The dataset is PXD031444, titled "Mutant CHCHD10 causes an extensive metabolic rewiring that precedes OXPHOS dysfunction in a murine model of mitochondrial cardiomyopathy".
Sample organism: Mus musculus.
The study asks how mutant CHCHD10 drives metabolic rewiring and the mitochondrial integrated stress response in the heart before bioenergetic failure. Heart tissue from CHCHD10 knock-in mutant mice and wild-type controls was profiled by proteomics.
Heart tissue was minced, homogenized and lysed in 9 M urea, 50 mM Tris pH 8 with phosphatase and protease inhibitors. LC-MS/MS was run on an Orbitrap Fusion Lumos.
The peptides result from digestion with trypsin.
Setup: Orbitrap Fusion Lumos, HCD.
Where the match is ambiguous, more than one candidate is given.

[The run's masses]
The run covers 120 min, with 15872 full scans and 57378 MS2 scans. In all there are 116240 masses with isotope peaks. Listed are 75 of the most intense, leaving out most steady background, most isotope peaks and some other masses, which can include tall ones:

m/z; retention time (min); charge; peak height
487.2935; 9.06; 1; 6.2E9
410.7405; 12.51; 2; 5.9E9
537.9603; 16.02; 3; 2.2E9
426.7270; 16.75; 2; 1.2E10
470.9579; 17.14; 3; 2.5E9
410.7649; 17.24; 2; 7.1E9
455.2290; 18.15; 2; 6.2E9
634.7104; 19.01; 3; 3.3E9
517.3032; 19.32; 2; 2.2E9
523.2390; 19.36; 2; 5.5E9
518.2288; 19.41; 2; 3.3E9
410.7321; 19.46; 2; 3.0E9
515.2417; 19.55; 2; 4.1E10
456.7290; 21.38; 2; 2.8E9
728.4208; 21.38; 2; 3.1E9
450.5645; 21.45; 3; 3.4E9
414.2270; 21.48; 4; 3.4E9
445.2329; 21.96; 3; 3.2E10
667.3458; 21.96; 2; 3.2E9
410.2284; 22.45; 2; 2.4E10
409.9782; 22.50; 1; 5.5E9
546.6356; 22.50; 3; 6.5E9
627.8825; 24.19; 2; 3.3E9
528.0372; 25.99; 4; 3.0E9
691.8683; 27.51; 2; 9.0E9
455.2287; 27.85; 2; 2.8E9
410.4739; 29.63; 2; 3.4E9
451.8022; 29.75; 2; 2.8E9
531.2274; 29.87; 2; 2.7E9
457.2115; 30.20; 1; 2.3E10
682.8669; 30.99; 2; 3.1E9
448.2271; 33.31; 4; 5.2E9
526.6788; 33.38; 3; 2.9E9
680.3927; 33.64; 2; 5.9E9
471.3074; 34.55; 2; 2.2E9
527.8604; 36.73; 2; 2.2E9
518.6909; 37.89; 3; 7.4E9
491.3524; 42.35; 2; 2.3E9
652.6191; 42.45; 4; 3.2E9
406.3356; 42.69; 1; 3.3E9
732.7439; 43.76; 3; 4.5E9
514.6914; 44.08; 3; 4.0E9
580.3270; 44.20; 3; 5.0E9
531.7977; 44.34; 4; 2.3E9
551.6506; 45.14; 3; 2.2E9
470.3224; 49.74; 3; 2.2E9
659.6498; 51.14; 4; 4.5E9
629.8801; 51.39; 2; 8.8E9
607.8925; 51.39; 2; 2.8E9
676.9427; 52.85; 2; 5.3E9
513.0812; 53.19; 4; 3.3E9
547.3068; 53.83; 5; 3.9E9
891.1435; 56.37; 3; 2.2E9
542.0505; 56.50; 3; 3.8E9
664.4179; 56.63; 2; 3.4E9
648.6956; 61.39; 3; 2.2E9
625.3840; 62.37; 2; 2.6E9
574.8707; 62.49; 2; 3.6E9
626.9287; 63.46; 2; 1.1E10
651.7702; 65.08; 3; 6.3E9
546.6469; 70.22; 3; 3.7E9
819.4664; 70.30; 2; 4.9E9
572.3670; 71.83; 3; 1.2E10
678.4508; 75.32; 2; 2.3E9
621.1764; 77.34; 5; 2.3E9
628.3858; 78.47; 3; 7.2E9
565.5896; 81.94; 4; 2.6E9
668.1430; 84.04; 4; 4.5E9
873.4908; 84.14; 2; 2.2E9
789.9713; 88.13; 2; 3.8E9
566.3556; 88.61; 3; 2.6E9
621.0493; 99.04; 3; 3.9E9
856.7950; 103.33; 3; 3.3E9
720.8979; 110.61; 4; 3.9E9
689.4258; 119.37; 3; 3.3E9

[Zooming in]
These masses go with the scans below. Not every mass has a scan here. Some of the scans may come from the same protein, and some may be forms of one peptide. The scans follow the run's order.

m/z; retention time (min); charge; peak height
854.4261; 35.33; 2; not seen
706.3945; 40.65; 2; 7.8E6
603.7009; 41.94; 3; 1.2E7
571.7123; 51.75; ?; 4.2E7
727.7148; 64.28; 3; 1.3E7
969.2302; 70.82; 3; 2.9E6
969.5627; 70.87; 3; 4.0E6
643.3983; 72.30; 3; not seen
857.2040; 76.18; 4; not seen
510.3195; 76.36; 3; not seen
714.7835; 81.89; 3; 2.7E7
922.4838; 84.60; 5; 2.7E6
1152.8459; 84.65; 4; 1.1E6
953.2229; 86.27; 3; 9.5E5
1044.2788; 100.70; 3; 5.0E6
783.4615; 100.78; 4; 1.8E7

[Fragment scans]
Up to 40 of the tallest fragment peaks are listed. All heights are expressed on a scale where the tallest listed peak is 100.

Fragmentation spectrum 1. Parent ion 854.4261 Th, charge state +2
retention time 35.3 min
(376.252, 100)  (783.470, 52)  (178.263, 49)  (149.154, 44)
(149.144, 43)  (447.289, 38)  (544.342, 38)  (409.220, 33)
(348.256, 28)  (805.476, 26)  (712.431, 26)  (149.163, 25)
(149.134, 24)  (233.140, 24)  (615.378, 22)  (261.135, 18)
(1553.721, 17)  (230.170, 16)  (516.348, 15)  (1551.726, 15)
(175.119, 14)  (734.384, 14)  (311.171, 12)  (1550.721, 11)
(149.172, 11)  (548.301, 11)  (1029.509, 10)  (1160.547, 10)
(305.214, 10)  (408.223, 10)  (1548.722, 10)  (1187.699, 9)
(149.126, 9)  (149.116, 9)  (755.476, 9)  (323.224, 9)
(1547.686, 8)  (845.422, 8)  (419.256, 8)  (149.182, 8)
Candidate peptides:
* (+304.21)-NEMGHTPLDYAR: 0.90
Source protein: Mitochondrial disaggregase (Clpb, Q60649)
Matched peaks: 175.119 y1; 305.214 whole tag; 409.220 y3; 419.256 b1; 548.301 b2; 734.384 y6; 845.422 p-H2O++; 1029.509 y9; 1160.547 y10

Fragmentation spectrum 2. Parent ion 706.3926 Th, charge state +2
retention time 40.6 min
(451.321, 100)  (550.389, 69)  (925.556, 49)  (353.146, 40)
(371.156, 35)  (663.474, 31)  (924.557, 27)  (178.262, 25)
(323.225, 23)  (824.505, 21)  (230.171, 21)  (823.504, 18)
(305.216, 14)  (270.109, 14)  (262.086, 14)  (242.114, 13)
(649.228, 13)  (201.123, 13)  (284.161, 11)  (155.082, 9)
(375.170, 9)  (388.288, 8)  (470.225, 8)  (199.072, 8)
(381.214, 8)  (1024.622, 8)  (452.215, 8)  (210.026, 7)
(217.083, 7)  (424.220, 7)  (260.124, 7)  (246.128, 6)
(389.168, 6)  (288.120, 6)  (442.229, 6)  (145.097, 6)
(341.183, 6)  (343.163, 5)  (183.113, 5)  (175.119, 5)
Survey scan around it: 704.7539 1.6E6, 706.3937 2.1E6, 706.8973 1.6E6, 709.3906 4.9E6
Candidate peptides:
* ESATVTC(+57.02)LVK(+304.21): 0.99
Source protein: Immunoglobulin heavy constant mu (Ighm, P01872)
Matched peaks: 183.113 int TV-H2O; 199.072 b2-H2O; 201.123 int TV; 217.083 b2; 260.124 a3; 262.086 int TC(+57.02); 270.109 b3-H2O; 288.120 b3; 305.216 whole tag; 371.156 b4-H2O; 375.170 int TC(+57.02)L; 389.168 b4; 451.321 y1; 470.225 b5-H2O; 550.389 y2; 663.474 y3; 823.504 y4; 924.557 y5

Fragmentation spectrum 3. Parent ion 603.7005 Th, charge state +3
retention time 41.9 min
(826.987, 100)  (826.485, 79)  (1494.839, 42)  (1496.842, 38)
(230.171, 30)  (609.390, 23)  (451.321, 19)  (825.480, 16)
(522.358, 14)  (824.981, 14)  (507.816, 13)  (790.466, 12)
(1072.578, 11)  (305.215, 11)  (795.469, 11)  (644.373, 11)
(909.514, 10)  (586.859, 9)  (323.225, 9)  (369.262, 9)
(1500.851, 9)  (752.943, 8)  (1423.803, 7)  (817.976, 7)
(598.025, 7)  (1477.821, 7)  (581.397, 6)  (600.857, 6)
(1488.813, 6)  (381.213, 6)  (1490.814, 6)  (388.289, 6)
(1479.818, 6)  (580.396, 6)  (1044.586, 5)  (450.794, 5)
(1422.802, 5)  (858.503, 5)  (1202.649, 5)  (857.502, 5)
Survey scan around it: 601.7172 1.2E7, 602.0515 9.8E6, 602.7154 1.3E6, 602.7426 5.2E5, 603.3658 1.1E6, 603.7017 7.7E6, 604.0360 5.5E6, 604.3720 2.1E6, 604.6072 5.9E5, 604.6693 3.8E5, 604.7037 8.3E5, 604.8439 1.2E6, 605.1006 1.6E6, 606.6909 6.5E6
Candidate peptides:
* (+304.21)-K(+304.21)YNWSAK(+304.21): 0.99
Source protein: Large ribosomal subunit protein eL37 (Rpl37, Q9D823)
Matched peaks: 305.215 whole tag; 369.262 b1++; 450.794 b2++; 451.321 y1; 507.816 b3++; 522.358 y2; 598.025 p-NH3+++; 600.857 b4++; 609.390 y3; 644.373 b5++; 795.469 y4; 909.514 y5; 1072.578 y6

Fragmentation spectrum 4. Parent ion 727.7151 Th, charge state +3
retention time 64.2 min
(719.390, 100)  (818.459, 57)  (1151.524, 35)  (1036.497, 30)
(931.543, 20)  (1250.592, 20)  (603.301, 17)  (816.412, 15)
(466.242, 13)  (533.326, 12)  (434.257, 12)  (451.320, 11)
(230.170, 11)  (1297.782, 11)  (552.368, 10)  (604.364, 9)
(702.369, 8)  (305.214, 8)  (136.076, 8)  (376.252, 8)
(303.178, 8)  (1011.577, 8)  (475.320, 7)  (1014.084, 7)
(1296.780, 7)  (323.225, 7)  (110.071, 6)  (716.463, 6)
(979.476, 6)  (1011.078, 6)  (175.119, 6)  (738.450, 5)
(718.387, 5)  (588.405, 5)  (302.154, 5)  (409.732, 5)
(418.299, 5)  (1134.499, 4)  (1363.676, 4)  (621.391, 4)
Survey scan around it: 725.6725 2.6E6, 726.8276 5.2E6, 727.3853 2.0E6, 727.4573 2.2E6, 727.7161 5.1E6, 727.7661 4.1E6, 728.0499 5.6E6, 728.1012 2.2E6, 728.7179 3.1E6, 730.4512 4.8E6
Candidate peptides:
* (+304.21)-EVADVLVDGYNVHYGAR: 0.99
Source protein: Mitochondrial disaggregase (Clpb, Q60649)
Matched peaks: 110.071 imm(H); 136.076 imm(Y); 175.119 y1; 302.154 y5++; 303.178 y3; 305.214 whole tag; 434.257 b1; 466.242 y4; 533.326 b2; 603.301 y5; 604.364 b3; 702.369 y6; 719.390 b4; 816.412 y7; 818.459 b5; 931.543 b6; 979.476 y8; 1036.497 y9; 1134.499 y10-NH3; 1151.524 y10; 1250.592 y11; 1363.676 y12

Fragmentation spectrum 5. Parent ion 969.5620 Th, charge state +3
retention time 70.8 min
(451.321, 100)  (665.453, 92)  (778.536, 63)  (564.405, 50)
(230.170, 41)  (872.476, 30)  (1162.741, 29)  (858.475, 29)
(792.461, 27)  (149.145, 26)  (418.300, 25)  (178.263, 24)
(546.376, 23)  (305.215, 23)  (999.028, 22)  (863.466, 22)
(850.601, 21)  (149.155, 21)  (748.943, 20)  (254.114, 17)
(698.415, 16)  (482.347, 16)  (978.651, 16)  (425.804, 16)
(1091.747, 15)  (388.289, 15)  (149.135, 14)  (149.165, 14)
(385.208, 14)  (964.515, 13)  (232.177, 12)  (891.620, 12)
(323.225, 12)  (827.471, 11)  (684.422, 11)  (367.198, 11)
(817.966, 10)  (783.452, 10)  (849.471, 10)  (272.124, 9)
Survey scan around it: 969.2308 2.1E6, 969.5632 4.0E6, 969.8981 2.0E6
Candidate peptides:
* (+304.21)-LK(+304.21)LQGSC(+57.02)TSC(+57.02)PSSIITLK(+304.21) picked at isotope +1: 0.99
Source protein: NFU1 iron-sulfur cluster scaffold homolog, mitochondrial (Nfu1, Q9QZ23)
Matched peaks: 254.114 int PSS-H2O; 272.124 int PSS; 305.215 whole tag; 385.208 int PSSI; 418.300 b1; 425.804 b2++; 451.321 y1; 482.347 b3++; 546.376 b4++; 564.405 y2; 665.453 y3; 698.415 b7++; 748.943 b8++; 778.536 y4; 783.452 b9-H2O++; 792.461 b9++; 850.601 b2; 863.466 b10-H2O++; 872.476 b10++; 891.620 y5; 964.515 b12++; 978.651 y6; 999.028 b13-H2O++; 1091.747 b4; 1162.741 y8

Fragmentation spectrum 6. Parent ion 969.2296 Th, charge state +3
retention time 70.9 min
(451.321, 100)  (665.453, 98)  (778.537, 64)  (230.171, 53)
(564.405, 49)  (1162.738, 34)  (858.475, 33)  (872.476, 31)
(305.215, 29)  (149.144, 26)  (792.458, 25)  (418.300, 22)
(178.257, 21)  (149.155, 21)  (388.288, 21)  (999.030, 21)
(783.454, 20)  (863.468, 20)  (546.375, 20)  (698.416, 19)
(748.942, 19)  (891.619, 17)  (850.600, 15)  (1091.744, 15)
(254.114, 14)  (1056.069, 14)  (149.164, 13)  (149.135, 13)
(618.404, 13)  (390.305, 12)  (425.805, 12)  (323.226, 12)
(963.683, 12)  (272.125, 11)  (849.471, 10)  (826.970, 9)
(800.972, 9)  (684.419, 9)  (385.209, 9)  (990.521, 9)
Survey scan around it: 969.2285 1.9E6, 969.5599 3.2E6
Candidate peptides:
* (+304.21)-LK(+304.21)LQGSC(+57.02)TSC(+57.02)PSSIITLK(+304.21): 0.99
Source protein: NFU1 iron-sulfur cluster scaffold homolog, mitochondrial (Nfu1, Q9QZ23)
Matched peaks: 254.114 int PSS-H2O; 272.125 int PSS; 305.215 whole tag; 385.209 int PSSI; 390.305 a1; 418.300 b1; 425.805 b2++; 451.321 y1; 546.375 b4++; 564.405 y2; 618.404 b6++; 665.453 y3; 698.416 b7++; 748.942 b8++; 778.537 y4; 783.454 b9-H2O++; 792.458 b9++; 850.600 b2; 863.468 b10-H2O++; 872.476 b10++; 891.619 y5; 963.683 b3; 999.030 b13-H2O++; 1056.069 b14-NH3++; 1091.744 b4; 1162.738 y8

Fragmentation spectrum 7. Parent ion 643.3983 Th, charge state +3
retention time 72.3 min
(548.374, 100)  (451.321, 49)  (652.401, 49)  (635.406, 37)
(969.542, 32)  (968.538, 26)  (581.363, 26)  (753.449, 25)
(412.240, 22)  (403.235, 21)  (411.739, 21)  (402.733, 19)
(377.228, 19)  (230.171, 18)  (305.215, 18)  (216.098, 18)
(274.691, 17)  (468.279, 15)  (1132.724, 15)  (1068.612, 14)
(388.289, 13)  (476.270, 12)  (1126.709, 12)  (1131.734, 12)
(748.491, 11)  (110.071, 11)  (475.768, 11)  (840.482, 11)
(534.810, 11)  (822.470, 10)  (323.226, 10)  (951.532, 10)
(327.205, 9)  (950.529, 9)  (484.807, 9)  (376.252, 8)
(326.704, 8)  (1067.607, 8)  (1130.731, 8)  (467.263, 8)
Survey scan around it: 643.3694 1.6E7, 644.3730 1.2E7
Candidate peptides:
* (+304.21)-YLATSQVLLSPK(+304.21): 0.99
Source protein: Immunoglobulin heavy constant mu (Ighm, P01872)
Matched peaks: 216.098 int SQ; 274.691 y2++; 305.215 whole tag; 451.321 y1; 468.279 b1; 548.374 y2; 581.363 b2; 635.406 y3; 652.401 b3; 748.491 y4; 753.449 b4; 822.470 b5-H2O; 840.482 b5; 950.529 b6-H2O; 951.532 b6-H2O isotope; 968.538 b6; 969.542 b6 isotope; 1067.607 b7

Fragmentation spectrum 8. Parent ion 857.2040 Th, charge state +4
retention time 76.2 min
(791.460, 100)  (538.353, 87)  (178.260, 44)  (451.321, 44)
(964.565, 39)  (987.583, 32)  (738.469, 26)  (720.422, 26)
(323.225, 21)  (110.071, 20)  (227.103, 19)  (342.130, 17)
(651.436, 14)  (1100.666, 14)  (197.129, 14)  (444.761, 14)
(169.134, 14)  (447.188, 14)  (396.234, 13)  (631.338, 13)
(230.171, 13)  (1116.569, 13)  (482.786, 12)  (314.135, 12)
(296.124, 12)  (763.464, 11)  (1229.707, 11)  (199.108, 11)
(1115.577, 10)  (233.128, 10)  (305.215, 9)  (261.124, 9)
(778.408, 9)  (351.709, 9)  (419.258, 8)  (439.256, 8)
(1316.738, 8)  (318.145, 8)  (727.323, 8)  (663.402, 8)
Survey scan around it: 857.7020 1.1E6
Candidate peptides:
* (+304.21)-SLGTGAPVIESPYGESISPEDAPESISK(+304.21): 0.90
Source protein: Cleavage stimulation factor subunit 2 (Cstf2, Q8BIQ5)
Matched peaks: 169.134 int PV-CO; 197.129 int PV; 199.108 int PE-CO; 227.103 int PE; 233.128 int PY-CO; 261.124 int PY; 296.124 int ESP-H2O; 305.215 whole tag; 314.135 int ESP; 318.145 int PYG; 342.130 int PED; 439.256 int PVIE; 447.188 int PYGE; 451.321 y1; 482.786 y6++; 538.353 y2; 631.338 y9-H2O++; 651.436 y3; 663.402 b4; 720.422 b5; 738.469 y4; 763.464 a6; 791.460 b6; 964.565 y6; 987.583 b8; 1100.666 b9; 1229.707 b10; 1316.738 b11

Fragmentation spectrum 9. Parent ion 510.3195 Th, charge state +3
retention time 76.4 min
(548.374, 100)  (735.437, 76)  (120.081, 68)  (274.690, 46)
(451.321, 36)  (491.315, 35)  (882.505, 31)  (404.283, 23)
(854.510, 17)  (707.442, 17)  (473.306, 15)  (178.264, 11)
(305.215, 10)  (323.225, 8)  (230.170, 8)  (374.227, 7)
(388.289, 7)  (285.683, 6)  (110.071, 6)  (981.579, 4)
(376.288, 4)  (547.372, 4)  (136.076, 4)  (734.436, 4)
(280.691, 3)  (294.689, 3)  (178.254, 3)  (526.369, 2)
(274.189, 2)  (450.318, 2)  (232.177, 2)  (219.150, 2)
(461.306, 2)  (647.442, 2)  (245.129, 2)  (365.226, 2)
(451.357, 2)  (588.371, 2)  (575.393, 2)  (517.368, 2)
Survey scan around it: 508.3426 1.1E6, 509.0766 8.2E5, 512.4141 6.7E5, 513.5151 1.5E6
Candidate peptides:
* (+304.21)-VSPFFVPK(+304.21): 0.99
Source protein: 3-oxoacyl-[acyl-carrier-protein] synthase, mitochondrial (Oxsm, Q9D404)
Matched peaks: 120.081 imm(F); 245.129 int PF; 274.690 y2++; 305.215 whole tag; 376.288 a1; 404.283 b1; 451.321 y1; 473.306 b2-H2O; 491.315 b2; 548.374 y2; 588.371 b3; 647.442 y3; 707.442 a4; 735.437 b4; 854.510 a5; 882.505 b5; 981.579 b6

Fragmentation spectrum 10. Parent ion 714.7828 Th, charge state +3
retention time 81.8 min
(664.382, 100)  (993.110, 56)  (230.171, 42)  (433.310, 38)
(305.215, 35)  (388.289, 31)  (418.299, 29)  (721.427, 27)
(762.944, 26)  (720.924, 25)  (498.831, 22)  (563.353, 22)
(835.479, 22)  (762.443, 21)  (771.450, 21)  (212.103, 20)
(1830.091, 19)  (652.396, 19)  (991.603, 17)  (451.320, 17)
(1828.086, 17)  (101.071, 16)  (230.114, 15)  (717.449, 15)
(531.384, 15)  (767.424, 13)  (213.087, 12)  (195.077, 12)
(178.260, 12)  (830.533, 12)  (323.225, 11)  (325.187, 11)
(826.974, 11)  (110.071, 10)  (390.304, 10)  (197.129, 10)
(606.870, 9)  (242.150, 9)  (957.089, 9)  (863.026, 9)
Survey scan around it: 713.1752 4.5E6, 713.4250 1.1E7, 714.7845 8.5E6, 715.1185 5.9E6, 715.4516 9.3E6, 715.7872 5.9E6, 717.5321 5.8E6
Candidate peptides:
* (+304.21)-LLGELLK(+304.21)DNSK(+304.21): 0.99
Source protein: Transaldolase (Taldo1, Q93092)
Matched peaks: 305.215 whole tag; 390.304 a1; 418.299 b1; 433.310 y1-H2O; 451.320 y1; 531.384 b2; 652.396 y3; 717.449 b4; 767.424 y4; 830.533 b5; 863.026 y10++

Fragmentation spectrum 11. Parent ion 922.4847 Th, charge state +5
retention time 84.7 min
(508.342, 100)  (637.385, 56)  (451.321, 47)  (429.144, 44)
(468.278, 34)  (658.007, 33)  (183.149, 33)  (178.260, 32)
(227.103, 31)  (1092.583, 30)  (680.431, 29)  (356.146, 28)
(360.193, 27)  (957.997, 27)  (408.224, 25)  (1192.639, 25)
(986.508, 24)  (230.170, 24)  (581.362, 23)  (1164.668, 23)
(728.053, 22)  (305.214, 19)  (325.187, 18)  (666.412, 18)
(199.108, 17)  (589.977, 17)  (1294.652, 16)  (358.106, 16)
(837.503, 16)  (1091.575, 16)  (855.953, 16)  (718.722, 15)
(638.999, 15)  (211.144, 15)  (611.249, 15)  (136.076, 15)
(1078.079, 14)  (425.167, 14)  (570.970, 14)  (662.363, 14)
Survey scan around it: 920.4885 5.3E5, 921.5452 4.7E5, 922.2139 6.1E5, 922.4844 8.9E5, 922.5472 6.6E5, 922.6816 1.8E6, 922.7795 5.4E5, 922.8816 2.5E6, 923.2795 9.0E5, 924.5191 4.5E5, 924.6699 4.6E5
Candidate peptides:
* (+304.21)-YGHGVSEEDK(+304.21)GFGPIFEEQPINTIYPEESLEGK(+304.21): 0.90
Source protein: Contactin-1 (Cntn1, P12960)
Matched peaks: 136.076 imm(Y); 183.149 int PI-CO; 199.108 int PE-CO; 211.144 int PI; 227.103 int PE; 305.214 whole tag; 325.187 int PIN; 356.146 int PEE; 360.193 b4++; 451.321 y1; 468.278 b1; 508.342 y2; 570.970 b10+++; 589.977 b11+++; 637.385 y3; 638.999 b12+++; 658.007 b13+++; 662.363 b3; 728.053 b15+++; 837.503 y5; 855.953 b10++; 957.997 b12++; 986.508 b13++; 1091.575 b15++; 1192.639 y8

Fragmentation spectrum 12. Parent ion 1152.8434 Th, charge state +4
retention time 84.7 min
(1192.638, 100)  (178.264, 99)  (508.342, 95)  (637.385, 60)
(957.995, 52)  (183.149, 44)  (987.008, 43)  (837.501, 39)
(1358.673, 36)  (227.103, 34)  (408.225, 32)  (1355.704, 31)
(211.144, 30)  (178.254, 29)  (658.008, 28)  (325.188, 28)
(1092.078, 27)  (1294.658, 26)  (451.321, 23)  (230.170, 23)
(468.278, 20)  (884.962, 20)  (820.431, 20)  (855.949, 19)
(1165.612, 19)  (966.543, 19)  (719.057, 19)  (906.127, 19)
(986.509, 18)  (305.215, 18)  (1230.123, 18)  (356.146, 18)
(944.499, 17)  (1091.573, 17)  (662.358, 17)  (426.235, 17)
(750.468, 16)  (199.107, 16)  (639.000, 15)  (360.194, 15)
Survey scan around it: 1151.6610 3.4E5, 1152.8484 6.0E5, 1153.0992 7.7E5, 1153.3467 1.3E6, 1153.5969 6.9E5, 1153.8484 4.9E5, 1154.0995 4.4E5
The same neutral mass as scan 11, in a different charge state and at about the same time. Recurring here: that scan's b13++, b13+++, b15++, y1, y2, y3, y5 and y8.
Candidate peptides:
* (+304.21)-YGHGVSEEDK(+304.21)GFGPIFEEQPINTIYPEESLEGK(+304.21): 0.90
Source protein: Contactin-1 (Cntn1, P12960)
Matched peaks: 183.149 int PI-CO; 199.107 int PE-CO; 211.144 int PI; 227.103 int PE; 305.215 whole tag; 325.188 int PIN; 356.146 int PEE; 360.194 b4++; 426.235 int PINT; 451.321 y1; 468.278 b1; 508.342 y2; 637.385 y3; 639.000 b12+++; 658.008 b13+++; 662.358 b3; 750.468 y4; 837.501 y5; 855.949 b10++; 957.995 b12++; 966.543 y6; 986.509 b13++; 987.008 b13++ isotope; 1091.573 b15++; 1092.078 b15++ isotope; 1192.638 y8; 1355.704 y9

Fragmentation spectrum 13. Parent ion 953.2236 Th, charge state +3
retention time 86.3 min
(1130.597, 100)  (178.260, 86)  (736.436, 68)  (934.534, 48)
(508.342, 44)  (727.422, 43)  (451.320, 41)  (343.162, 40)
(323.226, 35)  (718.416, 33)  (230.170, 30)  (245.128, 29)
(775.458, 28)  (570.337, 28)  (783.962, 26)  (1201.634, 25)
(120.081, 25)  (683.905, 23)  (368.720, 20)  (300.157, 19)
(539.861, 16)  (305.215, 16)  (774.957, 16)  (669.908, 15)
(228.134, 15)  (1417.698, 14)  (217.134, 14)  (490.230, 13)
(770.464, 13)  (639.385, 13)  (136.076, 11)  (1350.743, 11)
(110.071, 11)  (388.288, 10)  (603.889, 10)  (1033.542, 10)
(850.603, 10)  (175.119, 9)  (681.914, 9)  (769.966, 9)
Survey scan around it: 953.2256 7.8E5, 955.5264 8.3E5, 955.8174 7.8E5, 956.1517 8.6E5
Candidate peptides:
* (+304.21)-K(+304.21)LVEQC(+57.02)SLPFLPTPMGK(+304.21): 0.99
Source protein: 2-hydroxyacyl-CoA lyase 1 (Hacl1, Q9QXE0)
Matched peaks: 120.081 imm(F); 217.134 int PF-CO; 245.128 int PF; 305.215 whole tag; 368.720 y4++; 451.320 y1; 508.342 y2; 539.861 b4++; 603.889 b5++; 639.385 y3; 683.905 b6++; 718.416 b7-H2O++; 727.422 b7++; 736.436 y4; 774.957 b8-H2O++; 775.458 b8-H2O++ isotope; 783.962 b8++; 850.603 b2; 934.534 y6

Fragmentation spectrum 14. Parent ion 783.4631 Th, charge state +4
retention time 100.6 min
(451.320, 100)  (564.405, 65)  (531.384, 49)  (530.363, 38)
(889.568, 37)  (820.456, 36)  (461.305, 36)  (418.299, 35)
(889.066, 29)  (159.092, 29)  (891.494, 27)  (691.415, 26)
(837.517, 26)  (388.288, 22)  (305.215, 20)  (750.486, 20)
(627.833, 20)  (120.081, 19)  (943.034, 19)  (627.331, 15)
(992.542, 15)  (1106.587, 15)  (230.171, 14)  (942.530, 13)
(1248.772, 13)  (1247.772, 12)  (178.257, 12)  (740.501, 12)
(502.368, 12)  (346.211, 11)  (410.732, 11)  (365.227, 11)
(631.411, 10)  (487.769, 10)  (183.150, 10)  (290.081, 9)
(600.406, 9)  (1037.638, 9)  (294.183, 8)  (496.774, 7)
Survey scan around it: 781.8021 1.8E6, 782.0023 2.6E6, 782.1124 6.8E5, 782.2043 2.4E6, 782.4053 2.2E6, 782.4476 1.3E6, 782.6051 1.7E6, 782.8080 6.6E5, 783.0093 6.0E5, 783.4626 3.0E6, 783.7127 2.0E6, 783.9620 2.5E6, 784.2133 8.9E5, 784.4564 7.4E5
Candidate peptides:
* (+304.21)-LIC(+57.02)EATNFTPK(+304.21)PITVSWLK(+304.21): 0.99
Source protein: Immunoglobulin heavy constant mu (Ighm, P01872)
Matched peaks: 120.081 imm(F); 159.092 imm(W); 290.081 int C(+57.02)E; 305.215 whole tag; 418.299 b1; 451.320 y1; 502.368 int PK(+304.21)-CO; 530.363 int PK(+304.21); 531.384 b2; 564.405 y2; 631.411 int TPK(+304.21); 691.415 b3; 740.501 int PK(+304.21)PI; 750.486 y3; 820.456 b4; 837.517 y4; 889.066 y10++; 889.568 y10++ isotope; 891.494 b5; 942.530 b11++; 943.034 b11++ isotope; 992.542 b6; 1037.638 y6; 1106.587 b7; 1247.772 y8; 1248.772 y8 isotope

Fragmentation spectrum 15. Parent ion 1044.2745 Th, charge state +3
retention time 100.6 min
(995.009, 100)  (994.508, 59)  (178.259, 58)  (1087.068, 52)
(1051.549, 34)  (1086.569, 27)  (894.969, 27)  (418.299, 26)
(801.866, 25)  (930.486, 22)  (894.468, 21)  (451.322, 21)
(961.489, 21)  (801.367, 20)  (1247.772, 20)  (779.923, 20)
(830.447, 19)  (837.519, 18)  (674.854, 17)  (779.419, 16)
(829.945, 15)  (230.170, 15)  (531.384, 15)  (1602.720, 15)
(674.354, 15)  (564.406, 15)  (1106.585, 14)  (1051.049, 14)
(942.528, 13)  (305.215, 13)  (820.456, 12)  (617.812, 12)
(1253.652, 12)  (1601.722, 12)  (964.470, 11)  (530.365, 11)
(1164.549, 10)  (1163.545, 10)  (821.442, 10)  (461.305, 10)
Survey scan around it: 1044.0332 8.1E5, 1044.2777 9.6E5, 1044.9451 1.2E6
Same neutral mass as scan 14, at another charge and at about the same time. The peaks in common include that scan's b2, b4, b7, b11++, y1, y2, y4 and y8.
Candidate peptides:
* (+304.21)-LIC(+57.02)EATNFTPK(+304.21)PITVSWLK(+304.21): 0.99
Source protein: Immunoglobulin heavy constant mu (Ighm, P01872)
Matched peaks: 305.215 whole tag; 418.299 b1; 451.322 y1; 531.384 b2; 564.406 y2; 820.456 b4; 837.519 y4; 942.528 b11++; 1106.585 b7; 1247.772 y8; 1253.652 b8

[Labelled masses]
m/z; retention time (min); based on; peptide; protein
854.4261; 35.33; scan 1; (+304.21)-NEMGHTPLDYAR; Clpb
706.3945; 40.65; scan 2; ESATVTC(+57.02)LVK(+304.21); Ighm
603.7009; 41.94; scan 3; (+304.21)-K(+304.21)YNWSAK(+304.21); Rpl37
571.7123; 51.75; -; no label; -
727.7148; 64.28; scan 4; (+304.21)-EVADVLVDGYNVHYGAR; Clpb
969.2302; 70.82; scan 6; (+304.21)-LK(+304.21)LQGSC(+57.02)TSC(+57.02)PSSIITLK(+304.21); Nfu1
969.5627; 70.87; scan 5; (+304.21)-LK(+304.21)LQGSC(+57.02)TSC(+57.02)PSSIITLK(+304.21) picked at isotope +1; Nfu1
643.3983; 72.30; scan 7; (+304.21)-YLATSQVLLSPK(+304.21); Ighm
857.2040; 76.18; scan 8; (+304.21)-SLGTGAPVIESPYGESISPEDAPESISK(+304.21); Cstf2
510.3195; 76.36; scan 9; (+304.21)-VSPFFVPK(+304.21); Oxsm
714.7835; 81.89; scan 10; (+304.21)-LLGELLK(+304.21)DNSK(+304.21); Taldo1
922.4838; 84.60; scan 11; (+304.21)-YGHGVSEEDK(+304.21)GFGPIFEEQPINTIYPEESLEGK(+304.21); Cntn1
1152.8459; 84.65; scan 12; (+304.21)-YGHGVSEEDK(+304.21)GFGPIFEEQPINTIYPEESLEGK(+304.21); Cntn1
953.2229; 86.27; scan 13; (+304.21)-K(+304.21)LVEQC(+57.02)SLPFLPTPMGK(+304.21); Hacl1
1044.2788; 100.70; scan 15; (+304.21)-LIC(+57.02)EATNFTPK(+304.21)PITVSWLK(+304.21); Ighm
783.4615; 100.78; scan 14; (+304.21)-LIC(+57.02)EATNFTPK(+304.21)PITVSWLK(+304.21); Ighm

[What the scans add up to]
- Scans 1 and 4: 2 peptides of Mitochondrial disaggregase (Clpb, Q60649). These scans cover residues 266-277 and 574-590 of its 677 residues.
- Scans 2, 7, 14 and 15: 3 peptides of Immunoglobulin heavy constant mu (Ighm, P01872). These scans cover residues 65-76, 133-151 and 346-355 of its 454 residues.